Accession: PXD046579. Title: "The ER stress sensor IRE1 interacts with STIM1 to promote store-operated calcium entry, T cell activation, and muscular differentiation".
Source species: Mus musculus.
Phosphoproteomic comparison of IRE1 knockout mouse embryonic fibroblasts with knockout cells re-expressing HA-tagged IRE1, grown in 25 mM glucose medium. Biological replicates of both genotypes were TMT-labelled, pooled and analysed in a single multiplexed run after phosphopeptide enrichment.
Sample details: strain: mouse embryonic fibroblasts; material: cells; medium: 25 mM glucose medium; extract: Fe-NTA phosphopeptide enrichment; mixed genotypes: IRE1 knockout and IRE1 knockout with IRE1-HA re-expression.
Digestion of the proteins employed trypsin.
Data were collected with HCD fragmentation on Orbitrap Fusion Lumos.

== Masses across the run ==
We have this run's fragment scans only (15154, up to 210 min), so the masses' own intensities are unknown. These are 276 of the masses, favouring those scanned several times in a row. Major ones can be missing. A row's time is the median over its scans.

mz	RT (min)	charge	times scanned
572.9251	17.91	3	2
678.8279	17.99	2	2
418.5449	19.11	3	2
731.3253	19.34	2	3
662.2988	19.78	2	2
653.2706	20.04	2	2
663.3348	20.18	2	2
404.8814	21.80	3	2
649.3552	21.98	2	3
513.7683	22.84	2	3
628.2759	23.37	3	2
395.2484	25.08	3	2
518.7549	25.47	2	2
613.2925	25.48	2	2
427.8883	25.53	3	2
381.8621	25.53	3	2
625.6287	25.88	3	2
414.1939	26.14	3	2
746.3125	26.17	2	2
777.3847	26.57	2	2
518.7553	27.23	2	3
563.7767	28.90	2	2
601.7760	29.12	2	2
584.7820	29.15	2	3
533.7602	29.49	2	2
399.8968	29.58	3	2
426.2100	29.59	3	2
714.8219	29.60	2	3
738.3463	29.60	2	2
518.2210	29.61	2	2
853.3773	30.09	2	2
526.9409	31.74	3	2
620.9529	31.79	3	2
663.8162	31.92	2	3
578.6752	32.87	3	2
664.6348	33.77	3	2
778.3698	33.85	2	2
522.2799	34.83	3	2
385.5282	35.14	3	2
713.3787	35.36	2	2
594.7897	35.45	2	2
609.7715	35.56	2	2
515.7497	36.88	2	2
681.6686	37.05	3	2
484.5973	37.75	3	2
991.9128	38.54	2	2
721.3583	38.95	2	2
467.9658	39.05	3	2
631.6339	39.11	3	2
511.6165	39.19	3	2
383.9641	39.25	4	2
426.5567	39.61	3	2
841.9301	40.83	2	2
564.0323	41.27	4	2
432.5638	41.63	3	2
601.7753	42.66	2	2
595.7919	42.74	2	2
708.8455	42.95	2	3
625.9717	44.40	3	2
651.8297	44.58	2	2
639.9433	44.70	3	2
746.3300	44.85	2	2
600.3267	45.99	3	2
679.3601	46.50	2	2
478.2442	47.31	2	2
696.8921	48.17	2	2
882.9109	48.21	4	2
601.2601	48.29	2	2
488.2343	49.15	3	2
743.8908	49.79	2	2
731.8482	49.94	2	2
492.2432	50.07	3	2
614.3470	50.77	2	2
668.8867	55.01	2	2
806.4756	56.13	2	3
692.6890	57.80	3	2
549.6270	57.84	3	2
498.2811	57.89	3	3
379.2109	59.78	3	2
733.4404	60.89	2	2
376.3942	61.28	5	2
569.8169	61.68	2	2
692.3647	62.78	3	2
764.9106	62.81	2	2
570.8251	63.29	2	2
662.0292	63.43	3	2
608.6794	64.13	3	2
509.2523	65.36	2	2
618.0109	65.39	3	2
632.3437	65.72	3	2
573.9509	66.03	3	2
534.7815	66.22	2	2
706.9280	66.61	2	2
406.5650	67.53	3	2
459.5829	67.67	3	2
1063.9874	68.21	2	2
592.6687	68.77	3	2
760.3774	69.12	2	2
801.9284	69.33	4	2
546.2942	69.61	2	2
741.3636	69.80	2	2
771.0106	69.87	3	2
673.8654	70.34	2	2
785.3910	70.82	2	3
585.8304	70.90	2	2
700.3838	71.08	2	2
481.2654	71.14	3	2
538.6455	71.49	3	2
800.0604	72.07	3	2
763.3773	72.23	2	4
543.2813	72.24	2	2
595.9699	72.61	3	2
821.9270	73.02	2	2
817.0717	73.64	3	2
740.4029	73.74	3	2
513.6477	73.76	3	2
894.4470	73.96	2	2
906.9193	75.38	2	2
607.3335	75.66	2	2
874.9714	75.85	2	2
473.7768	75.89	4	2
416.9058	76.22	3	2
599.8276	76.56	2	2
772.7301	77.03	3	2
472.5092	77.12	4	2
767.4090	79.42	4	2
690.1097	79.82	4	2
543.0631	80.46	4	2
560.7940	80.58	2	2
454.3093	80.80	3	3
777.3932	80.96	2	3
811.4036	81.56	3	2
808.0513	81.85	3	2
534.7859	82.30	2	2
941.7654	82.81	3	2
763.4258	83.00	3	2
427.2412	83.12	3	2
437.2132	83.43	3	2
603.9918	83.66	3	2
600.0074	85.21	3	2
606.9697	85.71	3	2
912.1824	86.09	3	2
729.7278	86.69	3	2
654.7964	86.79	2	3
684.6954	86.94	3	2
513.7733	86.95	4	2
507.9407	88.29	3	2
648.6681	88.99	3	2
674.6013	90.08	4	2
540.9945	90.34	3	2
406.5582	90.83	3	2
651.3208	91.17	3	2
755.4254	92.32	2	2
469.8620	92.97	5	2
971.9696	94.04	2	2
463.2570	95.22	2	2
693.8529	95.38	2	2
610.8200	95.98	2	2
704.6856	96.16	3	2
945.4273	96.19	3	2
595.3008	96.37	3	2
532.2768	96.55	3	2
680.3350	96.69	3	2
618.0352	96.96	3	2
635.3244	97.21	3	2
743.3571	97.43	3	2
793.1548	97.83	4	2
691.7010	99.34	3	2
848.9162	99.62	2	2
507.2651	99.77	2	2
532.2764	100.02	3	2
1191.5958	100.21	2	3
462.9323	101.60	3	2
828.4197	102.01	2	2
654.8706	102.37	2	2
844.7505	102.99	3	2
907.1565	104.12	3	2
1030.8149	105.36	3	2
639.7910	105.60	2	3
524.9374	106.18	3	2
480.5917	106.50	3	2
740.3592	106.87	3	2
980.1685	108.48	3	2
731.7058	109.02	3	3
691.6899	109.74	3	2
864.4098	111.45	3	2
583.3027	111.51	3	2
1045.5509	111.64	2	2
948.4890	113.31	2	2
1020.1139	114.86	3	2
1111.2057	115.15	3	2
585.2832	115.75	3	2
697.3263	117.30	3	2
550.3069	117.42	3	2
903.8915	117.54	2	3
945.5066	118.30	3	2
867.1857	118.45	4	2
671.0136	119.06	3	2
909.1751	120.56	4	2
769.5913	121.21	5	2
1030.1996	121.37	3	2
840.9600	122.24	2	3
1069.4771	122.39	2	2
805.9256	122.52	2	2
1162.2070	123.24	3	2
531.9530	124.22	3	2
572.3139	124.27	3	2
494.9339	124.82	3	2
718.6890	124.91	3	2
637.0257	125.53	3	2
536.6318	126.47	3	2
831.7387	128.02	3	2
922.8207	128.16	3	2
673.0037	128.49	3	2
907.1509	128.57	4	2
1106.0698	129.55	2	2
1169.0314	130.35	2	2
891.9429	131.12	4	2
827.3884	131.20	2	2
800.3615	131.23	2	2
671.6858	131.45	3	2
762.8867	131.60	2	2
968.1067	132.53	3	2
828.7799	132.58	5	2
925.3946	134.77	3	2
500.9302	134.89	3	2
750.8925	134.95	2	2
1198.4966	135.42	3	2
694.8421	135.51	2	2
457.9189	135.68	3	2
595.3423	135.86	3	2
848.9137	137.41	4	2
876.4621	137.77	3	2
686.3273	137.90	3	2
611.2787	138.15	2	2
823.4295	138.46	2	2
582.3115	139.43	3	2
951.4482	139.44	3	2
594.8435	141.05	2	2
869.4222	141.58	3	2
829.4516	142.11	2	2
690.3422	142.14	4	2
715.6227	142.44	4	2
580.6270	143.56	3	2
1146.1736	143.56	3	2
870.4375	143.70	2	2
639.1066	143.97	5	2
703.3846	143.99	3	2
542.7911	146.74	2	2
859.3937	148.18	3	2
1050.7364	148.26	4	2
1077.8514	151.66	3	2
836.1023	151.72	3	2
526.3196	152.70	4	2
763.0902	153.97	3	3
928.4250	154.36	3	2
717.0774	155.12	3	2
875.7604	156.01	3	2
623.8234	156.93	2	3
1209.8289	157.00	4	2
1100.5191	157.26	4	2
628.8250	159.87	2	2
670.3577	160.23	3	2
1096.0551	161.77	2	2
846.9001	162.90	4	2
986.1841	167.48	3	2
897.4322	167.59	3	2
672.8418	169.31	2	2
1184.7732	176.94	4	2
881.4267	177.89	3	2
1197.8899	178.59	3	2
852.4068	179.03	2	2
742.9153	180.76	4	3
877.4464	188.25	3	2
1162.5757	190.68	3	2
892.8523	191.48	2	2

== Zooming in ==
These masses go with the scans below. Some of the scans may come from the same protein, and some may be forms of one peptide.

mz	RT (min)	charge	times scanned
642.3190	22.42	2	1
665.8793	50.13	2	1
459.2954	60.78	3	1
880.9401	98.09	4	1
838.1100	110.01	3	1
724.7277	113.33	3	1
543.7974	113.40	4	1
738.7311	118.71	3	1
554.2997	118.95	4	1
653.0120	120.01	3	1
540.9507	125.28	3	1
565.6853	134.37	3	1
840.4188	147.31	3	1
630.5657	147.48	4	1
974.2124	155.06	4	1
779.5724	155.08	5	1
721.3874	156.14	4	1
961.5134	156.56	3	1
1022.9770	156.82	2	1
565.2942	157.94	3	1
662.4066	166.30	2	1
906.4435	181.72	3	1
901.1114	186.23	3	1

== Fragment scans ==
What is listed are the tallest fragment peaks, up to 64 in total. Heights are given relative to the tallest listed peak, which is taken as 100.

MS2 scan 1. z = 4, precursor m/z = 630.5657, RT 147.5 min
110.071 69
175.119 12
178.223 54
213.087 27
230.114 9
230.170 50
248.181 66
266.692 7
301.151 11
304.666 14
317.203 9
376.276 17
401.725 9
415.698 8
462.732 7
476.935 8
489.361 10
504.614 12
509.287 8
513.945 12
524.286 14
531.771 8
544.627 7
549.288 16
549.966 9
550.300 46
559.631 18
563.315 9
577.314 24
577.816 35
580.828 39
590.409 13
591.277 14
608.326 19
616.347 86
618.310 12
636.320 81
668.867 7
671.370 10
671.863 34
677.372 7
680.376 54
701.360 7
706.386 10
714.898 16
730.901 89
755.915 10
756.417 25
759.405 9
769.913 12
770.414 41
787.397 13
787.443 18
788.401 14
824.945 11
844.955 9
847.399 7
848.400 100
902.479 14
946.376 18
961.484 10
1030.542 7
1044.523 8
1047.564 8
Proposed peptide: [TMT6plex]-SYS[Phospho]SPDITQALQEEEK[TMT6plex]R
Posterior probability: 55%
Next best: [TMT6plex]-SYSS[Phospho]PDITQALQEEEK[TMT6plex]R - 35%; [TMT6plex]-S[Phospho]YSSPDITQALQEEEK[TMT6plex]R - 5%
Localization is not certain.
Fragment matches, taking the likeliest candidate: 175.119 = y(1) | 213.087 = int PD | 230.114 = int TQ | 230.170 = tag ion | 266.692 = y(2)²⁺ | 301.151 = int TQA | 317.203 = b(1) | 524.286 = y(6)²⁺ | 549.288 = b(3)-H3PO4 | 580.828 = y(7)²⁺ | 616.347 = y(8)²⁺ | 636.320 = b(4)-H3PO4 | 671.370 = y(9)-H2O²⁺ | 671.863 = y(9)-NH3²⁺ | 680.376 = y(9)²⁺ | 730.901 = y(10)²⁺ | 787.443 = y(11)²⁺ | 844.955 = y(12)²⁺ | 848.400 = b(6)-H3PO4 | 902.479 = y(5)-NH3 | 946.376 = b(6) | 961.484 = b(7)-H3PO4 | 1030.542 = y(6)-NH3 | 1047.564 = y(6)

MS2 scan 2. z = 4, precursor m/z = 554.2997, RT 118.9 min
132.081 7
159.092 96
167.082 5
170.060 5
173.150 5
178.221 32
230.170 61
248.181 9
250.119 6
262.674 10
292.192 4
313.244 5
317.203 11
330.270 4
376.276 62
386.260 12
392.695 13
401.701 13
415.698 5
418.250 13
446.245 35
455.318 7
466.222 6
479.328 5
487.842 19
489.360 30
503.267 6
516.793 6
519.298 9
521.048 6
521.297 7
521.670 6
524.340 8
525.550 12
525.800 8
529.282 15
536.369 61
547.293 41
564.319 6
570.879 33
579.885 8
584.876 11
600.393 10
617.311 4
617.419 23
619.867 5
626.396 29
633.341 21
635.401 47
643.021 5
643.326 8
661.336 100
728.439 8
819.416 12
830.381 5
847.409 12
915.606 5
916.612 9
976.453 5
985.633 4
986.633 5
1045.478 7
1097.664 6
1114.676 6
Proposed peptide: [TMT6plex]-SETNWES[Phospho]PK[TMT6plex]QIK[TMT6plex]
Posterior probability: 99%
Fragment matches: 159.092 = imm(W) | 230.170 = tag ion | 317.203 = b(1) | 376.276 = y(1) | 418.250 = a(2) | 446.245 = b(2) | 455.318 = int PK[TMT6plex] | 479.328 = y(4)-NH3²⁺ | 487.842 = y(4)²⁺ | 489.360 = y(2) | 519.298 = a(3) | 529.282 = b(3)-H2O | 536.369 = y(5)²⁺ | 547.293 = b(3) | 570.879 = y(6)-H3PO4²⁺ | 600.393 = y(3)-NH3 | 617.419 = y(3) | 619.867 = y(6)²⁺ | 633.341 = a(4) | 635.401 = y(7)-H3PO4²⁺ | 643.326 = b(4)-H2O | 661.336 = b(4) | 728.439 = y(8)-H3PO4²⁺ | 819.416 = a(5) | 830.381 = b(5)-NH3 | 847.409 = b(5) | 976.453 = b(6) | 1045.478 = b(7)-H3PO4

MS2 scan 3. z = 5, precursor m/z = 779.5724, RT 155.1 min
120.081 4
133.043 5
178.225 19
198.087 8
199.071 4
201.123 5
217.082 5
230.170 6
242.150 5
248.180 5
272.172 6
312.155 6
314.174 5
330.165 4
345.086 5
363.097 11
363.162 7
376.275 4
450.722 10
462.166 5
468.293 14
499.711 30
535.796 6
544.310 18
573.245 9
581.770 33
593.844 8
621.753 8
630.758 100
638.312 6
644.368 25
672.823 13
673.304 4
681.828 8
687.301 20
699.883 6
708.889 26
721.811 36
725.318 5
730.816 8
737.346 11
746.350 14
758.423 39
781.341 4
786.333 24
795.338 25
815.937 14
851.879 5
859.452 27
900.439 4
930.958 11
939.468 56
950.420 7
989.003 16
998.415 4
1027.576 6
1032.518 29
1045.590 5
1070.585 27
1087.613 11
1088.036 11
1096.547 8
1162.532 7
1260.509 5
Proposed peptide: [TMT6plex]-RGS[Phospho]DASDFDISEIQSVC[Carbamidomethyl]SDVETVPQTHRPVPR
Posterior probability: 99%
Fragment matches: 120.081 = imm(F) | 133.043 = imm(C(cam)) | 199.071 = int SE-H2O | 201.123 = int IS | 217.082 = int SE | 230.170 = tag ion | 242.150 = int IQ | 272.172 = y(2) | 312.155 = int ISE-H2O | 314.174 = b(4)-H3PO4²⁺ | 330.165 = int ISE | 345.086 = int C[Carbamidomethyl]SD-H2O | 363.097 = int C[Carbamidomethyl]SD | 363.162 = b(4)²⁺ | 450.722 = b(7)-H3PO4²⁺ | 462.166 = int VC[Carbamidomethyl]SD | 468.293 = y(4) | 499.711 = b(7)²⁺ | 535.796 = y(9)-NH3²⁺ | 544.310 = y(9)²⁺ | 573.245 = b(8)²⁺ | 581.770 = b(9)-H3PO4²⁺ | 593.844 = y(10)²⁺ | 621.753 = b(9)-H2O²⁺ | 630.758 = b(9)²⁺ | 638.312 = b(10)-H3PO4²⁺ | 644.368 = y(11)²⁺ | 681.828 = b(11)-H3PO4²⁺ | 687.301 = b(10)²⁺ | 699.883 = y(12)-H2O²⁺ | 708.889 = y(12)²⁺ | 721.811 = b(11)-H2O²⁺ | 725.318 = b(4) | 730.816 = b(11)²⁺ | 746.350 = b(12)-H3PO4²⁺ | 758.423 = y(13)²⁺ | 786.333 = b(12)-H2O²⁺ | 795.338 = b(12)²⁺ | 815.937 = y(14)²⁺ | 851.879 = b(13)²⁺ | 859.452 = y(15)²⁺ | 900.439 = b(7)-H3PO4 | 930.958 = y(16)-NH3²⁺ | 939.468 = y(16)²⁺ | 950.420 = b(15)-H2O²⁺ | 989.003 = y(17)²⁺ | 998.415 = b(7) | 1032.518 = y(18)²⁺ | 1070.585 = y(9)-NH3 | 1087.613 = y(9) | 1088.036 = y(19)-NH3²⁺ | 1096.547 = y(19)²⁺ | 1162.532 = b(9)-H3PO4 | 1260.509 = b(9)

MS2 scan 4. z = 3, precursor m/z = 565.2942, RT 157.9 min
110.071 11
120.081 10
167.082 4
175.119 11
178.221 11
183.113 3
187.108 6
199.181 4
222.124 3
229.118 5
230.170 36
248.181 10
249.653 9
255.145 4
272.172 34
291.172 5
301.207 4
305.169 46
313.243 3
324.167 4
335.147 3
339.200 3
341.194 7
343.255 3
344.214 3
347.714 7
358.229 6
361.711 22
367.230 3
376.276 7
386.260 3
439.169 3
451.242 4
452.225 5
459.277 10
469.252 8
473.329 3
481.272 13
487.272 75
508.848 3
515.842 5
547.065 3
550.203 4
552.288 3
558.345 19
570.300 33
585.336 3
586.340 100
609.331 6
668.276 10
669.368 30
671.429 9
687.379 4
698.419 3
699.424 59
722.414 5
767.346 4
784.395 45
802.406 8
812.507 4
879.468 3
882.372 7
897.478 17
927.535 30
Proposed peptide: [TMT6plex]-AGEVLLDVTQS[Phospho]PR
Posterior probability: 99%
Fragment matches: 175.119 = y(1) | 229.118 = int EV | 230.170 = tag ion | 255.145 = y(2)-NH3 | 272.172 = y(2) | 301.207 = b(1) | 341.194 = y(3)-H3PO4 | 358.229 = b(2) | 439.169 = y(3) | 459.277 = a(3) | 487.272 = b(3) | 550.203 = y(4)-NH3 | 558.345 = a(4) | 570.300 = y(5)-H3PO4 | 586.340 = b(4) | 668.276 = y(5) | 669.368 = y(6)-H3PO4 | 671.429 = a(5) | 699.424 = b(5) | 767.346 = y(6) | 784.395 = y(7)-H3PO4 | 812.507 = b(6) | 882.372 = y(7) | 897.478 = y(8)-H3PO4 | 927.535 = b(7)

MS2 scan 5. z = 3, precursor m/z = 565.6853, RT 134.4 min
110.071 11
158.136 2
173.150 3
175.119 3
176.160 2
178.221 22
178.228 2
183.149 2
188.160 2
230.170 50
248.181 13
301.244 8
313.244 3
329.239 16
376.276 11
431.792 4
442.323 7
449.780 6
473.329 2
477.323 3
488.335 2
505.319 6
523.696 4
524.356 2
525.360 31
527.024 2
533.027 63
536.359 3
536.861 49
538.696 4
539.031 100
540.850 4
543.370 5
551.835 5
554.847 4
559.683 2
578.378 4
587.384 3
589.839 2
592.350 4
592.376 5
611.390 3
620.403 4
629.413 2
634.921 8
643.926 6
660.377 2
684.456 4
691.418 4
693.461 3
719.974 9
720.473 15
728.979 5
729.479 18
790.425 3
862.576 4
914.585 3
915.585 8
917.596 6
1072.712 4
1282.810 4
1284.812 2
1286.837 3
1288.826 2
Proposed peptide: [TMT6plex]-VLT[Phospho]PIK[TMT6plex]EK[TMT6plex]
Posterior probability: 99%
Fragment matches: 230.170 = tag ion | 301.244 = a(1) | 329.239 = b(1) | 376.276 = y(1) | 431.792 = y(3)²⁺ | 442.323 = b(2) | 488.335 = y(4)²⁺ | 505.319 = y(2) | 525.360 = b(3)-H3PO4 | 533.027 = p-H3PO4³⁺ | 536.861 = y(5)²⁺ | 559.683 = p-H2O³⁺ | 578.378 = y(6)-H3PO4²⁺ | 634.921 = y(7)-H3PO4²⁺ | 862.576 = y(3) | 1072.712 = y(5)

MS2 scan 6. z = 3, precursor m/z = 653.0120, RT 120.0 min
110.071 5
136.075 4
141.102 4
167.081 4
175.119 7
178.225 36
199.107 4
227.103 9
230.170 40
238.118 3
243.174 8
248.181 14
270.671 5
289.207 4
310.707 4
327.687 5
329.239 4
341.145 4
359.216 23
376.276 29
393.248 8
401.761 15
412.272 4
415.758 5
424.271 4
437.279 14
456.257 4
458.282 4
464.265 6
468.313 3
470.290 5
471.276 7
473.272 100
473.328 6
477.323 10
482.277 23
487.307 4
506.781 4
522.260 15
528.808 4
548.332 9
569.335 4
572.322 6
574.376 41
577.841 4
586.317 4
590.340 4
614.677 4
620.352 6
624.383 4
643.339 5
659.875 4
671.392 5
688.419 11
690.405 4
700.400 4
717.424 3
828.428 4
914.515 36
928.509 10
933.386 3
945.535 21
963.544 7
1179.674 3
Proposed peptide: [TMT6plex]-VRYS[Phospho]LDPENPTK[TMT6plex]
Posterior probability: 99%
Fragment matches: 136.075 = imm(Y) | 199.107 = int PT | 227.103 = int PE | 230.170 = tag ion | 243.174 = b(2)²⁺ | 329.239 = b(1) | 341.145 = int PEN | 359.216 = b(4)-H3PO4²⁺ | 376.276 = y(1) | 415.758 = b(5)-H3PO4²⁺ | 468.313 = b(2)-NH3 | 473.272 = b(6)-H3PO4²⁺ | 477.323 = y(2) | 522.260 = b(6)²⁺ | 574.376 = y(3) | 586.317 = b(8)-H3PO4²⁺ | 620.352 = p-H3PO4³⁺ | 643.339 = b(9)-H3PO4²⁺ | 671.392 = y(4)-NH3 | 688.419 = y(4) | 717.424 = b(4)-H3PO4 | 914.515 = y(6) | 945.535 = b(6)-H3PO4

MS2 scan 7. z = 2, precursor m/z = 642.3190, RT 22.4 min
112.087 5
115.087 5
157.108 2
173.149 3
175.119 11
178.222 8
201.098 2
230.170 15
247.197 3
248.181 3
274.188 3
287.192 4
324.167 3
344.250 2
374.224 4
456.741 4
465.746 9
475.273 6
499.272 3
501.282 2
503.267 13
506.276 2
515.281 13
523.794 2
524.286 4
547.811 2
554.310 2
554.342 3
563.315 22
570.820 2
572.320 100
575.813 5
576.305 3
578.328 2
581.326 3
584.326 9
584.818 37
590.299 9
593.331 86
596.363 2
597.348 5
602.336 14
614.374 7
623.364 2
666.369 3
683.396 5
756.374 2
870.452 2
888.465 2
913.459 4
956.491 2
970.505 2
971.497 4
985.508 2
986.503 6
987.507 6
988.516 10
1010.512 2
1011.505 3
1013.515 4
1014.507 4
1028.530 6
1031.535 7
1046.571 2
Proposed peptide: [TMT6plex]-GSES[Phospho]PSRVR
Posterior probability: 90%
Next best: [TMT6plex]-GSESPS[Phospho]RVR - 5%
Localization is not certain.
Fragment matches, taking the likeliest candidate: 112.087 = imm(R-NH3) | 157.108 = y(1)-H2O | 175.119 = y(1) | 230.170 = tag ion | 274.188 = y(2) | 287.192 = b(1) | 374.224 = b(2) | 456.741 = b(7)-H3PO4²⁺ | 475.273 = a(3) | 503.267 = b(3) | 506.276 = b(8)-H3PO4²⁺ | 593.331 = p-H3PO4²⁺ | 596.363 = y(5)-H2O | 597.348 = y(5)-NH3 | 614.374 = y(5) | 683.396 = y(6)-H3PO4 | 756.374 = b(6)-H3PO4

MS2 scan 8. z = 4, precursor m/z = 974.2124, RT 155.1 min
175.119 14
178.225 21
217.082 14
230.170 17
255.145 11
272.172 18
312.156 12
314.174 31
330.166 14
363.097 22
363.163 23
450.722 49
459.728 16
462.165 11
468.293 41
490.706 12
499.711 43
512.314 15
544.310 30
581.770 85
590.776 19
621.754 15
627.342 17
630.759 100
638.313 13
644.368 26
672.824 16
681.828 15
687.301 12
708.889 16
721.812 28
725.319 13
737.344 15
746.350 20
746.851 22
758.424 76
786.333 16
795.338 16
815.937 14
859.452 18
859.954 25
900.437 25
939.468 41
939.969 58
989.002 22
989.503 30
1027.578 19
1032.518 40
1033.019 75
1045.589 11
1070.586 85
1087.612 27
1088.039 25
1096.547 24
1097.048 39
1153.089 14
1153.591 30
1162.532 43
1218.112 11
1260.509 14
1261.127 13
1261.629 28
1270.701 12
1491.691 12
The same neutral mass as scan 3, at another charge and at about the same time. Shared peaks include that scan's y(12)²⁺, y(13)²⁺, y(14)²⁺, y(15)²⁺, y(16)²⁺, y(17)²⁺, y(18)²⁺ and y(19)²⁺.
Proposed peptide: [TMT6plex]-RGS[Phospho]DASDFDISEIQSVC[Carbamidomethyl]SDVETVPQTHRPVPR
Posterior probability: 99%
Fragment matches: 175.119 = y(1) | 217.082 = int SE | 230.170 = tag ion | 255.145 = y(2)-NH3 | 272.172 = y(2) | 312.156 = int ISE-H2O | 314.174 = b(4)-H3PO4²⁺ | 330.166 = int ISE | 363.097 = int C[Carbamidomethyl]SD | 363.163 = b(4)²⁺ | 450.722 = b(7)-H3PO4²⁺ | 462.165 = int VC[Carbamidomethyl]SD | 468.293 = y(4) | 490.706 = b(7)-H2O²⁺ | 499.711 = b(7)²⁺ | 512.314 = b(3)-H3PO4 | 544.310 = y(9)²⁺ | 581.770 = b(9)-H3PO4²⁺ | 621.754 = b(9)-H2O²⁺ | 627.342 = b(4)-H3PO4 | 630.759 = b(9)²⁺ | 638.313 = b(10)-H3PO4²⁺ | 644.368 = y(11)²⁺ | 681.828 = b(11)-H3PO4²⁺ | 687.301 = b(10)²⁺ | 708.889 = y(12)²⁺ | 721.812 = b(11)-H2O²⁺ | 725.319 = b(4) | 746.350 = b(12)-H3PO4²⁺ | 746.851 = b(12)-H3PO4²⁺ isotope | 758.424 = y(13)²⁺ | 786.333 = b(12)-H2O²⁺ | 795.338 = b(12)²⁺ | 815.937 = y(14)²⁺ | 859.452 = y(15)²⁺ | 859.954 = y(15)²⁺ isotope | 900.437 = b(7)-H3PO4 | 939.468 = y(16)²⁺ | 939.969 = y(16)²⁺ isotope | 989.002 = y(17)²⁺ | 989.503 = y(17)²⁺ isotope | 1032.518 = y(18)²⁺ | 1033.019 = y(18)²⁺ isotope | 1070.586 = y(9)-NH3 | 1087.612 = y(9) | 1088.039 = y(19)-NH3²⁺ | 1096.547 = y(19)²⁺ | 1097.048 = y(19)²⁺ isotope | 1153.089 = y(20)²⁺ | 1153.591 = y(20)²⁺ isotope | 1162.532 = b(9)-H3PO4 | 1260.509 = b(9) | 1261.127 = y(22)²⁺ | 1261.629 = y(22)²⁺ isotope | 1270.701 = y(11)-NH3 | 1491.691 = b(12)-H3PO4

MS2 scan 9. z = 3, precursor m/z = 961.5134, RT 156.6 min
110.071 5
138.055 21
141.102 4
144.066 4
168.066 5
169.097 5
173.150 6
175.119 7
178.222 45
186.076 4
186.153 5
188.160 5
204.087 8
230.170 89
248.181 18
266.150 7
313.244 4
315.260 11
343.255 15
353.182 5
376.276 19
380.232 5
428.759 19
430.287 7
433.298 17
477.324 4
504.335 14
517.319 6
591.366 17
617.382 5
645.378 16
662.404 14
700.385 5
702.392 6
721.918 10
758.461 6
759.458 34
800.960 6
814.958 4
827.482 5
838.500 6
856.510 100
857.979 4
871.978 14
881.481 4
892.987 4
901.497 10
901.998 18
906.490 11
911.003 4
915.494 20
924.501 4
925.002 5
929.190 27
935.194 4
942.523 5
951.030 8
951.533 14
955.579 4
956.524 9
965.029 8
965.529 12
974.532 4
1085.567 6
Proposed peptide: [TMT6plex]-LSSQLS[Phospho]EEK[TMT6plex]WNSVPPASAGK[TMT6plex]
Posterior probability: 99%
Fragment matches: 141.102 = int PA-CO | 169.097 = int PA | 230.170 = tag ion | 266.150 = int PPA | 315.260 = a(1) | 343.255 = b(1) | 353.182 = int PPAS | 376.276 = y(1) | 380.232 = y(6)²⁺ | 428.759 = y(7)²⁺ | 430.287 = b(2) | 433.298 = y(2) | 504.335 = y(3) | 517.319 = b(3) | 591.366 = y(4) | 617.382 = a(4) | 645.378 = b(4) | 662.404 = y(5) | 721.918 = b(9)-H3PO4²⁺ | 758.461 = b(5) | 759.458 = y(6) | 814.958 = b(10)-H3PO4²⁺ | 827.482 = b(6)-H3PO4 | 838.500 = y(7)-H2O | 856.510 = y(7) | 871.978 = b(11)-H3PO4²⁺ | 915.494 = b(12)-H3PO4²⁺ | 955.579 = y(8) | 956.524 = b(7)-H3PO4 | 965.029 = b(13)-H3PO4²⁺ | 965.529 = b(13)-H3PO4²⁺ isotope | 1085.567 = b(8)-H3PO4

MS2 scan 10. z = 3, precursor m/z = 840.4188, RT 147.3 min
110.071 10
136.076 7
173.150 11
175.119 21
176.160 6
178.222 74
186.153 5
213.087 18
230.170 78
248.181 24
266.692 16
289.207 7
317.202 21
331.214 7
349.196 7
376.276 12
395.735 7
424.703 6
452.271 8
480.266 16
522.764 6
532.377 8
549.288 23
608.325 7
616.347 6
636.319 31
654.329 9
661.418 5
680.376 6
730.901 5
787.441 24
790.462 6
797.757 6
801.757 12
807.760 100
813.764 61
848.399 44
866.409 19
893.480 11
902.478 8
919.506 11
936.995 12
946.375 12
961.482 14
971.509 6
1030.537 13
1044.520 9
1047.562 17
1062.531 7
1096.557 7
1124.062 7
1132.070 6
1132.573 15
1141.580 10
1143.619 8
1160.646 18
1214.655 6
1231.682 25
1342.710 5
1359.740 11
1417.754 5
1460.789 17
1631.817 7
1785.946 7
Proposed peptide: [TMT6plex]-SYS[Phospho]SPDITQALQEEEK[TMT6plex]R
Posterior probability: 80%
Next best: [TMT6plex]-SYSS[Phospho]PDITQALQEEEK[TMT6plex]R - 20%
Localization is not certain.
Fragment matches, taking the likeliest candidate: 136.076 = imm(Y) | 175.119 = y(1) | 213.087 = int PD | 230.170 = tag ion | 266.692 = y(2)²⁺ | 289.207 = a(1) | 317.202 = b(1) | 331.214 = y(3)²⁺ | 395.735 = y(4)²⁺ | 452.271 = a(2) | 480.266 = b(2) | 532.377 = y(2) | 549.288 = b(3)-H3PO4 | 616.347 = y(8)²⁺ | 636.319 = b(4)-H3PO4 | 661.418 = y(3) | 680.376 = y(9)²⁺ | 730.901 = y(10)²⁺ | 787.441 = y(11)²⁺ | 790.462 = y(4) | 807.760 = p-H3PO4³⁺ | 848.399 = b(6)-H3PO4 | 893.480 = y(13)²⁺ | 902.478 = y(5)-NH3 | 919.506 = y(5) | 936.995 = y(14)²⁺ | 946.375 = b(6) | 961.482 = b(7)-H3PO4 | 971.509 = y(15)-H3PO4²⁺ | 1030.537 = y(6)-NH3 | 1047.562 = y(6) | 1062.531 = b(8)-H3PO4 | 1143.619 = y(7)-NH3 | 1160.646 = y(7) | 1214.655 = y(8)-NH3 | 1231.682 = y(8) | 1342.710 = y(9)-NH3 | 1359.740 = y(9) | 1460.789 = y(10) | 1631.817 = b(13)-H3PO4 | 1785.946 = y(13)

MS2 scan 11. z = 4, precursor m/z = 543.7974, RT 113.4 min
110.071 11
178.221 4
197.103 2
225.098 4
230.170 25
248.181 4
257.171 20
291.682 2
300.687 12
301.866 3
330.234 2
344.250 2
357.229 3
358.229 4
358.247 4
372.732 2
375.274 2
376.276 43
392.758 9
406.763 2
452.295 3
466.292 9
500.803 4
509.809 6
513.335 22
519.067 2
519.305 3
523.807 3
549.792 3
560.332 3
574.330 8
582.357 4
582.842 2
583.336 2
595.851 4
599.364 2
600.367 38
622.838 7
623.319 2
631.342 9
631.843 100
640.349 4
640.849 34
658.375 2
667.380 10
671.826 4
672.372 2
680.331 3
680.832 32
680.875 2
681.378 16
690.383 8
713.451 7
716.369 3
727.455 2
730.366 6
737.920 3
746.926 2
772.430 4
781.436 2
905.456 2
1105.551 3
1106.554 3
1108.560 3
Proposed peptide: [TMT6plex]-QK[TMT6plex]S[Phospho]FSEDVISHK[TMT6plex]
Posterior probability: 98%
Fragment matches: 110.071 = imm(H) | 197.103 = int SH-CO | 225.098 = int SH | 230.170 = tag ion | 257.171 = y(2)²⁺ | 291.682 = y(3)-H2O²⁺ | 300.687 = y(3)²⁺ | 330.234 = a(1) | 357.229 = y(4)²⁺ | 358.229 = b(1) | 358.247 = b(2)²⁺ | 376.276 = y(1) | 392.758 = b(3)-H3PO4²⁺ | 406.763 = y(5)²⁺ | 466.292 = b(4)-H3PO4²⁺ | 509.809 = b(5)-H3PO4²⁺ | 513.335 = y(2) | 519.305 = p-H3PO4⁴⁺ | 549.792 = b(5)-H2O²⁺ | 574.330 = b(6)-H3PO4²⁺ | 582.357 = y(3)-H2O | 583.336 = y(3)-NH3 | 600.367 = y(3) | 623.319 = b(6)²⁺ | 631.843 = b(7)-H3PO4²⁺ | 671.826 = b(7)-H2O²⁺ | 680.832 = b(7)²⁺ | 681.378 = b(8)-H3PO4²⁺ | 713.451 = y(4) | 730.366 = b(8)²⁺ | 737.920 = b(9)-H3PO4²⁺ | 781.436 = b(10)-H3PO4²⁺

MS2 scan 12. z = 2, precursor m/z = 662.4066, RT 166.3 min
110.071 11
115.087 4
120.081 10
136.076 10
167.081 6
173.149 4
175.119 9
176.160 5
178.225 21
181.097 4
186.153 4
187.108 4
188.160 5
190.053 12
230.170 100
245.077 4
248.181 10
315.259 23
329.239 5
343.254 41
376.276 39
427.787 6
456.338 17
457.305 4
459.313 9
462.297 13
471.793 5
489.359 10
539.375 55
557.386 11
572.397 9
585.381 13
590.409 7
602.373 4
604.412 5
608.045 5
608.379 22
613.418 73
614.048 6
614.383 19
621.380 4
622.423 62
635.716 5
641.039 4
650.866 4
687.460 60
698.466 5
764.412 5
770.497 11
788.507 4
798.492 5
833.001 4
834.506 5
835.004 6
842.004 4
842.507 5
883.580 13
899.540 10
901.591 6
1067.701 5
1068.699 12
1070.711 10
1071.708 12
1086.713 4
Proposed peptide: [TMT6plex]-ILT[Phospho]PTLK[TMT6plex]
Posterior probability: 45%
Next best: [TMT6plex]-LLT[Phospho]PTLK[TMT6plex] - 45%
I/L variants: identical fragment masses.
Fragment matches, taking the likeliest candidate: 230.170 = tag ion | 315.259 = a(1) | 343.254 = b(1) | 376.276 = y(1) | 456.338 = b(2) | 489.359 = y(2) | 539.375 = b(3)-H3PO4 | 572.397 = y(3)-H2O | 590.409 = y(3) | 613.418 = p-H3PO4²⁺ | 687.460 = y(4) | 770.497 = y(5)-H3PO4 | 883.580 = y(6)-H3PO4

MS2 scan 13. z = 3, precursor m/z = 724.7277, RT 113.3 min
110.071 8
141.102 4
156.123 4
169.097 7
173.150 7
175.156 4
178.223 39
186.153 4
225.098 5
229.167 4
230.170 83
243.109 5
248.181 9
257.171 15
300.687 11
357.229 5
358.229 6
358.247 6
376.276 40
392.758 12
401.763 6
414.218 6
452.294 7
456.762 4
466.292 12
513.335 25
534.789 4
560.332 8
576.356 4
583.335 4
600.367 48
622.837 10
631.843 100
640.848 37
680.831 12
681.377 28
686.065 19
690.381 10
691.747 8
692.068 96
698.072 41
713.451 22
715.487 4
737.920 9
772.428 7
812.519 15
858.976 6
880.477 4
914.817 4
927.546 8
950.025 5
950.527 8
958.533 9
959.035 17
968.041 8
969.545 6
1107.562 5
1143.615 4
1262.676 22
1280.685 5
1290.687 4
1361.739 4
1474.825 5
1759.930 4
Same neutral mass as scan 11, in a different charge state and at about the same time. Recurring here: scan 11's b(7)²⁺, y(1), y(2), y(2)²⁺, y(3), y(3)²⁺, y(4) and y(4)²⁺.
Proposed peptide: [TMT6plex]-QK[TMT6plex]S[Phospho]FSEDVISHK[TMT6plex]
Posterior probability: 99%
Fragment matches: 110.071 = imm(H) | 225.098 = int SH | 230.170 = tag ion | 257.171 = y(2)²⁺ | 300.687 = y(3)²⁺ | 357.229 = y(4)²⁺ | 358.229 = b(1) | 358.247 = b(2)²⁺ | 376.276 = y(1) | 392.758 = b(3)-H3PO4²⁺ | 466.292 = b(4)-H3PO4²⁺ | 513.335 = y(2) | 583.335 = y(3)-NH3 | 600.367 = y(3) | 631.843 = b(7)-H3PO4²⁺ | 680.831 = b(7)²⁺ | 681.377 = b(8)-H3PO4²⁺ | 692.068 = p-H3PO4³⁺ | 713.451 = y(4) | 715.487 = b(2) | 737.920 = b(9)-H3PO4²⁺ | 812.519 = y(5) | 927.546 = y(6) | 1143.615 = y(8) | 1262.676 = b(7)-H3PO4 | 1290.687 = y(9) | 1361.739 = b(8)-H3PO4 | 1474.825 = b(9)-H3PO4

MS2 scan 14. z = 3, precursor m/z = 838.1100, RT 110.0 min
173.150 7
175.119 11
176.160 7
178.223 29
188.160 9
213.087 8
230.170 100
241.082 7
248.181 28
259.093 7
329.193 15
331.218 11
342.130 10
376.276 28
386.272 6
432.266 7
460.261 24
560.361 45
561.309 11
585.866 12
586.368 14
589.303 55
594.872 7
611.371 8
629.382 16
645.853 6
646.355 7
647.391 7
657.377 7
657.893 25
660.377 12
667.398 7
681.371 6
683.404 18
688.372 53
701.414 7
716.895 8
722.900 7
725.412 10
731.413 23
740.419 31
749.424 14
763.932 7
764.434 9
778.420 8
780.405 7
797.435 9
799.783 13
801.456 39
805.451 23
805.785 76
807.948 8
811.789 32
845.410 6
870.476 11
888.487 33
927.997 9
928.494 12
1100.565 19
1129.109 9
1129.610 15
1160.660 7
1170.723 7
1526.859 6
Proposed peptide: [TMT6plex]-TEEVLSPDGS[Phospho]PSK[TMT6plex]SPSK[TMT6plex]
Posterior probability: 55%
Next best: [TMT6plex]-TEEVLSPDGSPSK[TMT6plex]S[Phospho]PSK[TMT6plex] - 25%; [TMT6plex]-TEEVLSPDGSPS[Phospho]K[TMT6plex]SPSK[TMT6plex] - 20%
Localization is not certain.
Fragment matches, taking the likeliest candidate: 213.087 = int PD | 230.170 = tag ion | 241.082 = int EE-H2O | 259.093 = int EE | 331.218 = b(1) | 376.276 = y(1) | 432.266 = a(2) | 460.261 = b(2) | 560.361 = y(3) | 561.309 = a(3) | 585.866 = y(7)-H2O²⁺ | 586.368 = y(7)-H2O²⁺ isotope | 589.303 = b(3) | 594.872 = y(7)²⁺ | 629.382 = y(4)-H2O | 647.391 = y(4) | 657.893 = y(9)-H3PO4²⁺ | 660.377 = a(4) | 688.372 = b(4) | 763.932 = y(11)-H3PO4²⁺ | 764.434 = y(11)-H3PO4²⁺ isotope | 801.456 = b(5) | 805.451 = p-H3PO4³⁺ | 870.476 = b(6)-H2O | 888.487 = b(6) | 927.997 = b(14)-H3PO4²⁺ | 928.494 = b(14)-H3PO4²⁺ isotope | 1100.565 = b(8) | 1170.723 = y(7)-H2O | 1526.859 = y(11)-H3PO4

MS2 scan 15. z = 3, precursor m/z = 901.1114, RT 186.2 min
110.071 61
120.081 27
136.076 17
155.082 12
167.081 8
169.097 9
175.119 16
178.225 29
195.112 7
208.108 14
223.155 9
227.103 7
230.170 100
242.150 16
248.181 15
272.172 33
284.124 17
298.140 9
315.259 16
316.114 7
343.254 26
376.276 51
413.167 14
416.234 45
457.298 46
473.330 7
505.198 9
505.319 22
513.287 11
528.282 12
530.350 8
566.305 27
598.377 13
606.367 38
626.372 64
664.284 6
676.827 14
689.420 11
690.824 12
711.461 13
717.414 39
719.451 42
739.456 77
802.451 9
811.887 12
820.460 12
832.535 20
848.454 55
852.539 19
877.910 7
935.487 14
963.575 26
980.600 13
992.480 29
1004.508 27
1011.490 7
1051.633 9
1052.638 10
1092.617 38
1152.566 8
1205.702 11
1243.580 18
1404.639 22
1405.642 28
Proposed peptide: [TMT6plex]-INPYMSS[Phospho]PC[Carbamidomethyl]HIEMILTEK[TMT6plex]
Posterior probability: 98%
Fragment matches: 110.071 = imm(H) | 136.076 = imm(Y) | 230.170 = tag ion | 315.259 = a(1) | 343.254 = b(1) | 376.276 = y(1) | 457.298 = b(2) | 505.319 = y(2) | 606.367 = y(3) | 689.420 = a(4) | 717.414 = b(4) | 719.451 = y(4) | 820.460 = a(5) | 832.535 = y(5) | 848.454 = b(5) | 935.487 = b(6) | 963.575 = y(6) | 1004.508 = b(7)-H3PO4 | 1092.617 = y(7) | 1205.702 = y(8)

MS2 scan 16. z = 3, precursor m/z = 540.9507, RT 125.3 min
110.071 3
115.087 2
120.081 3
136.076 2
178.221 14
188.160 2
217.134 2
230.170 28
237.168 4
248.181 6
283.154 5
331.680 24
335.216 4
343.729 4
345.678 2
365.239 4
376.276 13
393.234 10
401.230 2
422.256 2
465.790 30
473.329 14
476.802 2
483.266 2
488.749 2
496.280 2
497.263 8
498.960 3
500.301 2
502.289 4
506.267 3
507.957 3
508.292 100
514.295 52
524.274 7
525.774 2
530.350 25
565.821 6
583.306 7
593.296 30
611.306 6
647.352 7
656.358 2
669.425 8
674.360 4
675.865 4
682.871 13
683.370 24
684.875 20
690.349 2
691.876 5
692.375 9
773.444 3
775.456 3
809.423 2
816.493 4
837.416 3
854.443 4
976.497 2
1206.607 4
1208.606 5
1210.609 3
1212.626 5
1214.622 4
Proposed peptide: [TMT6plex]-YMS[Phospho]PFRGPK[TMT6plex]
Posterior probability: 99%
Fragment matches: 120.081 = imm(F) | 136.076 = imm(Y) | 230.170 = tag ion | 237.168 = y(2)²⁺ | 335.216 = y(4)-NH3²⁺ | 343.729 = y(4)²⁺ | 365.239 = a(1) | 376.276 = y(1) | 393.234 = b(1) | 401.230 = int PFR | 465.790 = y(6)²⁺ | 473.329 = y(2) | 496.280 = a(2) | 497.263 = b(6)-H3PO4²⁺ | 500.301 = y(7)-H3PO4²⁺ | 506.267 = b(2)-H2O | 508.292 = p-H3PO4³⁺ | 524.274 = b(2) | 525.774 = b(7)-H3PO4²⁺ | 530.350 = y(3) | 565.821 = y(8)-H3PO4²⁺ | 593.296 = b(3)-H3PO4 | 669.425 = y(4)-NH3 | 690.349 = b(4)-H3PO4 | 816.493 = y(5)-NH3 | 837.416 = b(5)-H3PO4 | 1210.609 = y(8)-H2O

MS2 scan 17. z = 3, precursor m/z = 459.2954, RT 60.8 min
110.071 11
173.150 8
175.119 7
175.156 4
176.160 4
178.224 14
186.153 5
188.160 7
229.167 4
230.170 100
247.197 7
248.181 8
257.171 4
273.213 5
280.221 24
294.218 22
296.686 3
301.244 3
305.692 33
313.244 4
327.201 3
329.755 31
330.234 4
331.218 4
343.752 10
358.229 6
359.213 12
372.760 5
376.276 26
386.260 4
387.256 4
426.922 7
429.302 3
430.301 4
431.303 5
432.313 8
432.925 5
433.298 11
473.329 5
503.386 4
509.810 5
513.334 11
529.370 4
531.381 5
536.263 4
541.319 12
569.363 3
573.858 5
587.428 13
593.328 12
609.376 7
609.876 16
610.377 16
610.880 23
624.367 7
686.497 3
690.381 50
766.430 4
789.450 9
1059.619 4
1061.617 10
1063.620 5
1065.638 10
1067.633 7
Proposed peptide: [TMT6plex]-K[TMT6plex]VLHQHR
Posterior probability: 70%
Fragment matches: 110.071 = imm(H) | 175.119 = y(1) | 230.170 = tag ion | 294.218 = b(1)²⁺ | 343.752 = b(2)²⁺ | 587.428 = b(1) | 686.497 = b(2) | 690.381 = y(5) | 789.450 = y(6)

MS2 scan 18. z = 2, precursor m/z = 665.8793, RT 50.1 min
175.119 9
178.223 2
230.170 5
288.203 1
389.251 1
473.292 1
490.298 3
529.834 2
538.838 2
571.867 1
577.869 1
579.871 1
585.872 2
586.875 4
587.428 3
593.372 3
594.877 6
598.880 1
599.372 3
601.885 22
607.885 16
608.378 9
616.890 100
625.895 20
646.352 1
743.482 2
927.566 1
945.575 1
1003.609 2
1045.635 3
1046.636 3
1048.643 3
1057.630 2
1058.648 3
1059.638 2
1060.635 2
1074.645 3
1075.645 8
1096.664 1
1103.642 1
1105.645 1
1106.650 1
Proposed peptide: [TMT6plex]-K[TMT6plex]SS[Phospho]TTLR
Posterior probability: 60%
Next best: [TMT6plex]-K[TMT6plex]S[Phospho]STTLR - 40%
Localization is not certain.
Fragment matches, taking the likeliest candidate: 175.119 = y(1) | 230.170 = tag ion | 288.203 = y(2) | 389.251 = y(3) | 473.292 = b(5)-H3PO4²⁺ | 490.298 = y(4) | 529.834 = b(6)-H3PO4²⁺ | 587.428 = b(1) | 616.890 = p-H3PO4²⁺ | 646.352 = y(6)-H3PO4 | 743.482 = b(3)-H3PO4 | 945.575 = b(5)-H3PO4

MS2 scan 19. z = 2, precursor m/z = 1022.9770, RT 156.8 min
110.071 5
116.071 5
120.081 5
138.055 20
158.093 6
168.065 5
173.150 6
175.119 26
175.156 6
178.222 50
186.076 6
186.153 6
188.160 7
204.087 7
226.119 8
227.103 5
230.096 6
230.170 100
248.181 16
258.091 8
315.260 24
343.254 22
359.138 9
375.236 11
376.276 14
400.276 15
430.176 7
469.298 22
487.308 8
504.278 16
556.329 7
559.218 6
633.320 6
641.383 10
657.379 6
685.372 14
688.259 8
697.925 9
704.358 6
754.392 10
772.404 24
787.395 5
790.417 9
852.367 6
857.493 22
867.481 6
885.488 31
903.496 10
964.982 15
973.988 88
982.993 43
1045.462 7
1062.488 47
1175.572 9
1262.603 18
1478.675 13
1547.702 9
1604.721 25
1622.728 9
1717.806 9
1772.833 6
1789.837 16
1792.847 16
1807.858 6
Proposed peptide: [TMT6plex]-LGS[Phospho]SESLPC[Carbamidomethyl]TAEELSR
Posterior probability: 75%
Next best: [TMT6plex]-LGSS[Phospho]ESLPC[Carbamidomethyl]TAEELSR - 25%
Localization is not certain.
Fragment matches, taking the likeliest candidate: 158.093 = y(1)-NH3 | 175.119 = y(1) | 230.096 = int PC[Carbamidomethyl]-CO | 230.170 = tag ion | 258.091 = int PC[Carbamidomethyl] | 315.260 = a(1) | 343.254 = b(1) | 359.138 = int PC[Carbamidomethyl]T | 375.236 = y(3) | 400.276 = b(2) | 430.176 = int PC[Carbamidomethyl]TA | 469.298 = b(3)-H3PO4 | 504.278 = y(4) | 556.329 = b(4)-H3PO4 | 559.218 = int PC[Carbamidomethyl]TAE | 633.320 = y(5) | 685.372 = b(5)-H3PO4 | 688.259 = int PC[Carbamidomethyl]TAEE | 704.358 = y(6) | 772.404 = b(6)-H3PO4 | 787.395 = y(7)-H2O | 852.367 = b(6)-H2O | 885.488 = b(7)-H3PO4 | 973.988 = p-H3PO4²⁺ | 1045.462 = y(9)-NH3 | 1062.488 = y(9) | 1175.572 = y(10) | 1262.603 = y(11) | 1478.675 = y(13) | 1547.702 = y(14)-H3PO4 | 1604.721 = y(15)-H3PO4

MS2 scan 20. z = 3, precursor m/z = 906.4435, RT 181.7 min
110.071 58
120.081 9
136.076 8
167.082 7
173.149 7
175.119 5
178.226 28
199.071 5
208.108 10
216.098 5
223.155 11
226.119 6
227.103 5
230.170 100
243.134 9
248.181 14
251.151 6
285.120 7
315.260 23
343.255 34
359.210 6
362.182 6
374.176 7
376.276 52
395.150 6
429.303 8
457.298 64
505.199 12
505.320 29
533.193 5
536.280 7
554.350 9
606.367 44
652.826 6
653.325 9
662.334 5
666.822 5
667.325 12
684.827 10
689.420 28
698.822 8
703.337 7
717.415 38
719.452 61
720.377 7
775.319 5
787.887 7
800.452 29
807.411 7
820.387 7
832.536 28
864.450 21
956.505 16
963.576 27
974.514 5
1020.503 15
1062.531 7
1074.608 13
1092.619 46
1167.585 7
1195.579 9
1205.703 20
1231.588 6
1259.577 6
Compared with scan 15, this peptide measures about 16.00 Da heavier. Shared peaks include that scan's y(1), y(2), y(3), y(4), y(5), y(6), y(7) and y(8). Moved by the same mass: scan 15's b(5) to 864.450.
Proposed peptide: [TMT6plex]-INPYM[Oxidation]SS[Phospho]PC[Carbamidomethyl]HIEMILTEK[TMT6plex]
Posterior probability: 70%
Next best: [TMT6plex]-INPYM[Oxidation]S[Phospho]SPC[Carbamidomethyl]HIEMILTEK[TMT6plex] - 30%
Localization is not certain.
Fragment matches, taking the likeliest candidate: 110.071 = imm(H) | 136.076 = imm(Y) | 223.155 = int HI-CO | 230.170 = tag ion | 243.134 = int IE | 251.151 = int HI | 315.260 = a(1) | 343.255 = b(1) | 374.176 = int IEM | 376.276 = y(1) | 395.150 = int PC[Carbamidomethyl]H | 429.303 = a(2) | 457.298 = b(2) | 505.320 = y(2) | 554.350 = b(3) | 606.367 = y(3) | 689.420 = a(4) | 717.415 = b(4) | 719.452 = y(4) | 800.452 = b(5)-CH4SO | 832.536 = y(5) | 864.450 = b(5) | 963.576 = y(6) | 1020.503 = b(7)-H3PO4 | 1074.608 = y(7)-H2O | 1092.619 = y(7) | 1205.703 = y(8)

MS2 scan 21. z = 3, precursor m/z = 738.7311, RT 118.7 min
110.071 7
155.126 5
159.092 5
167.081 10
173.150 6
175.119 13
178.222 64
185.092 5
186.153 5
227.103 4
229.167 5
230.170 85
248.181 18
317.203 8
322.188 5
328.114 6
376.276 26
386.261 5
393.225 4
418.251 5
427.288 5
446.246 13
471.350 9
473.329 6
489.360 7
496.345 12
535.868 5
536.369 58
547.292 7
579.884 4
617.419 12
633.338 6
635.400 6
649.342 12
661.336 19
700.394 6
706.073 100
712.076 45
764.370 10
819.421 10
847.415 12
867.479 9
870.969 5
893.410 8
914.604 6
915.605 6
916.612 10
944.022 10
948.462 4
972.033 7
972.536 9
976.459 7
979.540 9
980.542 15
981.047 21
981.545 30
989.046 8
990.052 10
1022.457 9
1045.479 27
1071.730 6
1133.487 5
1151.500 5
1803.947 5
Same neutral mass as scan 2, at another charge and at about the same time. The peaks in common include that scan's b(3), b(4), b(5), b(6), y(1), y(2), y(3) and y(5)²⁺.
Proposed peptide: [TMT6plex]-SETNWES[Phospho]PK[TMT6plex]QIK[TMT6plex]
Posterior probability: 99%
Fragment matches: 159.092 = imm(W) | 230.170 = tag ion | 317.203 = b(1) | 376.276 = y(1) | 418.251 = a(2) | 446.246 = b(2) | 471.350 = y(2)-H2O | 489.360 = y(2) | 536.369 = y(5)²⁺ | 547.292 = b(3) | 617.419 = y(3) | 633.338 = a(4) | 635.400 = y(7)-H3PO4²⁺ | 661.336 = b(4) | 706.073 = p-H3PO4³⁺ | 819.421 = a(5) | 847.415 = b(5) | 870.969 = b(11)-H3PO4²⁺ | 948.462 = a(6) | 976.459 = b(6) | 1045.479 = b(7)-H3PO4 | 1071.730 = y(5)

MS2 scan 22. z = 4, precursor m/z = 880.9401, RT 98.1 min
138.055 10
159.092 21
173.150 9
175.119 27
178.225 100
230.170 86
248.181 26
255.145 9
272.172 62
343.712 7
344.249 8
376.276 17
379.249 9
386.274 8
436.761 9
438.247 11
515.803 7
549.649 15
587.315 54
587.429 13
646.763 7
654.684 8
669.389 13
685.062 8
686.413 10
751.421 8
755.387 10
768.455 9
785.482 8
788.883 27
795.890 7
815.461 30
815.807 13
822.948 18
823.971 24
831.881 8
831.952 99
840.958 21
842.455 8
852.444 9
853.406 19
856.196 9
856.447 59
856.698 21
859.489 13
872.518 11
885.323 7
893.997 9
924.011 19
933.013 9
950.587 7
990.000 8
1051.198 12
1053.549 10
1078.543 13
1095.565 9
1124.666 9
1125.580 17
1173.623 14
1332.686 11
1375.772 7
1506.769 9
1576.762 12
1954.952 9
Proposed peptide: [TMT6plex]-RQATVSWDSGGSDEAPPK[TMT6plex]PSRPGYPS[Phospho]PR
Posterior probability: 99%
Fragment matches: 159.092 = imm(W) | 175.119 = y(1) | 230.170 = tag ion | 255.145 = y(2)-NH3 | 272.172 = y(2) | 343.712 = b(4)²⁺ | 386.274 = b(1) | 436.761 = b(6)²⁺ | 438.247 = y(4)-H3PO4 | 587.315 = b(8)²⁺ | 669.389 = b(4)-NH3 | 686.413 = b(4) | 755.387 = y(7)-H3PO4 | 768.455 = b(5)-NH3 | 785.482 = b(5) | 788.883 = b(13)²⁺ | 823.971 = y(13)-H3PO4²⁺ | 853.406 = b(14)²⁺ | 856.447 = p-H3PO4⁴⁺ | 856.698 = p-H3PO4⁴⁺ isotope | 859.489 = y(14)-H3PO4²⁺ | 872.518 = b(6) | 924.011 = y(15)-H3PO4²⁺ | 1053.549 = y(18)-H3PO4²⁺ | 1095.565 = y(10)-H3PO4 | 1125.580 = y(20)-H3PO4²⁺ | 1173.623 = b(8) | 1576.762 = b(13)

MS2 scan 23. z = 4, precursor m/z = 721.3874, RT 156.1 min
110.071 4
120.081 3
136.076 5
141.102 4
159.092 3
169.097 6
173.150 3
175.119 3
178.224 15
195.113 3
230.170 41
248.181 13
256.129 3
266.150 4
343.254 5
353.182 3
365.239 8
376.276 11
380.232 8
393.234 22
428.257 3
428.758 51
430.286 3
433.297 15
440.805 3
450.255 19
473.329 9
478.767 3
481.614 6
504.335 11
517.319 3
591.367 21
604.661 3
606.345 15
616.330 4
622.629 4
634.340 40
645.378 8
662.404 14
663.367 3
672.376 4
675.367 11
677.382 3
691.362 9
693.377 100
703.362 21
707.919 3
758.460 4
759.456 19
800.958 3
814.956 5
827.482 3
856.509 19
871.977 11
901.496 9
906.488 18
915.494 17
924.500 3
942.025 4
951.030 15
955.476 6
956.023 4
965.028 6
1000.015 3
The same neutral mass as scan 9, in a different charge state and at about the same time. Recurring here: that scan's y(2), y(3), y(4), y(5), y(6), y(6)²⁺, y(7) and y(7)²⁺.
Proposed peptide: [TMT6plex]-LSSQLS[Phospho]EEK[TMT6plex]WNSVPPASAGK[TMT6plex]
Posterior probability: 98%
Fragment matches: 159.092 = imm(W) | 230.170 = tag ion | 256.129 = int PAS | 266.150 = int PPA | 343.254 = b(1) | 353.182 = int PPAS | 376.276 = y(1) | 380.232 = y(6)²⁺ | 428.758 = y(7)²⁺ | 430.286 = b(2) | 433.297 = y(2) | 504.335 = y(3) | 517.319 = b(3) | 591.367 = y(4) | 645.378 = b(4) | 662.404 = y(5) | 758.460 = b(5) | 759.456 = y(6) | 814.956 = b(10)-H3PO4²⁺ | 827.482 = b(6)-H3PO4 | 856.509 = y(7) | 871.977 = b(11)-H3PO4²⁺ | 915.494 = b(12)-H3PO4²⁺ | 955.476 = b(12)-H2O²⁺ | 965.028 = b(13)-H3PO4²⁺

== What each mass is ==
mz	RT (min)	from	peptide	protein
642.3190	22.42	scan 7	[TMT6plex]-GSES[Phospho]PSRVR (site uncertain)	Dst
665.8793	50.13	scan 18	[TMT6plex]-K[TMT6plex]SS[Phospho]TTLR (site uncertain)	Prkd2
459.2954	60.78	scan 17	[TMT6plex]-K[TMT6plex]VLHQHR (uncertain)	Cep120, if the peptide is right
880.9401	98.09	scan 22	[TMT6plex]-RQATVSWDSGGSDEAPPK[TMT6plex]PSRPGYPS[Phospho]PR	Ptk2
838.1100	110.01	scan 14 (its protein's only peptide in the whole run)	[TMT6plex]-TEEVLSPDGS[Phospho]PSK[TMT6plex]SPSK[TMT6plex] (site uncertain)	Add3 (rests on one peptide)
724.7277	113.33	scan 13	[TMT6plex]-QK[TMT6plex]S[Phospho]FSEDVISHK[TMT6plex]	Dst
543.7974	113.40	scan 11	[TMT6plex]-QK[TMT6plex]S[Phospho]FSEDVISHK[TMT6plex]	Dst
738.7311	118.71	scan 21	[TMT6plex]-SETNWES[Phospho]PK[TMT6plex]QIK[TMT6plex]	Mtdh
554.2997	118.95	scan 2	[TMT6plex]-SETNWES[Phospho]PK[TMT6plex]QIK[TMT6plex]	Mtdh
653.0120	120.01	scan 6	[TMT6plex]-VRYS[Phospho]LDPENPTK[TMT6plex]	Rpl17
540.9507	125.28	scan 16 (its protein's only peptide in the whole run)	[TMT6plex]-YMS[Phospho]PFRGPK[TMT6plex]	Pkmyt1 (rests on one peptide)
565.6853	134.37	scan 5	[TMT6plex]-VLT[Phospho]PIK[TMT6plex]EK[TMT6plex]	Cep120
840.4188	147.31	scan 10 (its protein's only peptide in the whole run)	[TMT6plex]-SYS[Phospho]SPDITQALQEEEK[TMT6plex]R (site uncertain)	Usp8 (rests on one peptide)
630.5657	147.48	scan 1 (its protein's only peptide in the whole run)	[TMT6plex]-SYS[Phospho]SPDITQALQEEEK[TMT6plex]R (site uncertain)	Usp8 (rests on one peptide)
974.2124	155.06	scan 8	[TMT6plex]-RGS[Phospho]DASDFDISEIQSVC[Carbamidomethyl]SDVETVPQTHRPVPR	Dst
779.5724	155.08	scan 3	[TMT6plex]-RGS[Phospho]DASDFDISEIQSVC[Carbamidomethyl]SDVETVPQTHRPVPR	Dst
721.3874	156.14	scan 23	[TMT6plex]-LSSQLS[Phospho]EEK[TMT6plex]WNSVPPASAGK[TMT6plex]	Mtdh
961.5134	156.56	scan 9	[TMT6plex]-LSSQLS[Phospho]EEK[TMT6plex]WNSVPPASAGK[TMT6plex]	Mtdh
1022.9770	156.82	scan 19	[TMT6plex]-LGS[Phospho]SESLPC[Carbamidomethyl]TAEELSR (site uncertain)	Prkd2
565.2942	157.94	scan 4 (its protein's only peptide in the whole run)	[TMT6plex]-AGEVLLDVTQS[Phospho]PR	Afg2a (rests on one peptide)
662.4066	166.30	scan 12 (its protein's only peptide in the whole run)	[TMT6plex]-ILT[Phospho]PTLK[TMT6plex] (I or L uncertain)	Acsl1 (or a close relative) (rests on one peptide)
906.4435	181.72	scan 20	[TMT6plex]-INPYM[Oxidation]SS[Phospho]PC[Carbamidomethyl]HIEMILTEK[TMT6plex] (site uncertain)	Rpl17
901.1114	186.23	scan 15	[TMT6plex]-INPYMSS[Phospho]PC[Carbamidomethyl]HIEMILTEK[TMT6plex]	Rpl17

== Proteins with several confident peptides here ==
- Scans 2, 9, 21 and 23: 2 peptides of Protein LYRIC (Mtdh, Q80WJ7). These scans cover residues 292-311 and 559-570 of its 579 residues.
- Scans 3, 7, 8, 11 and 13: 3 peptides of Dystonin (Dst, Q91ZU6). These scans cover residues 2118-2126, 3892-3903 and 7331-7362 of its 7393 residues.
- Scans 6, 15 and 20: 2 peptides of Large ribosomal subunit protein uL22 (Rpl17, Q9CPR4). These scans cover residues 2-13 and 136-153 of its 184 residues.
- Scans 18 and 19: 2 peptides of Serine/threonine-protein kinase D2 (Prkd2, Q8BZ03). These scans cover residues 209-224 and 395-401 of its 875 residues.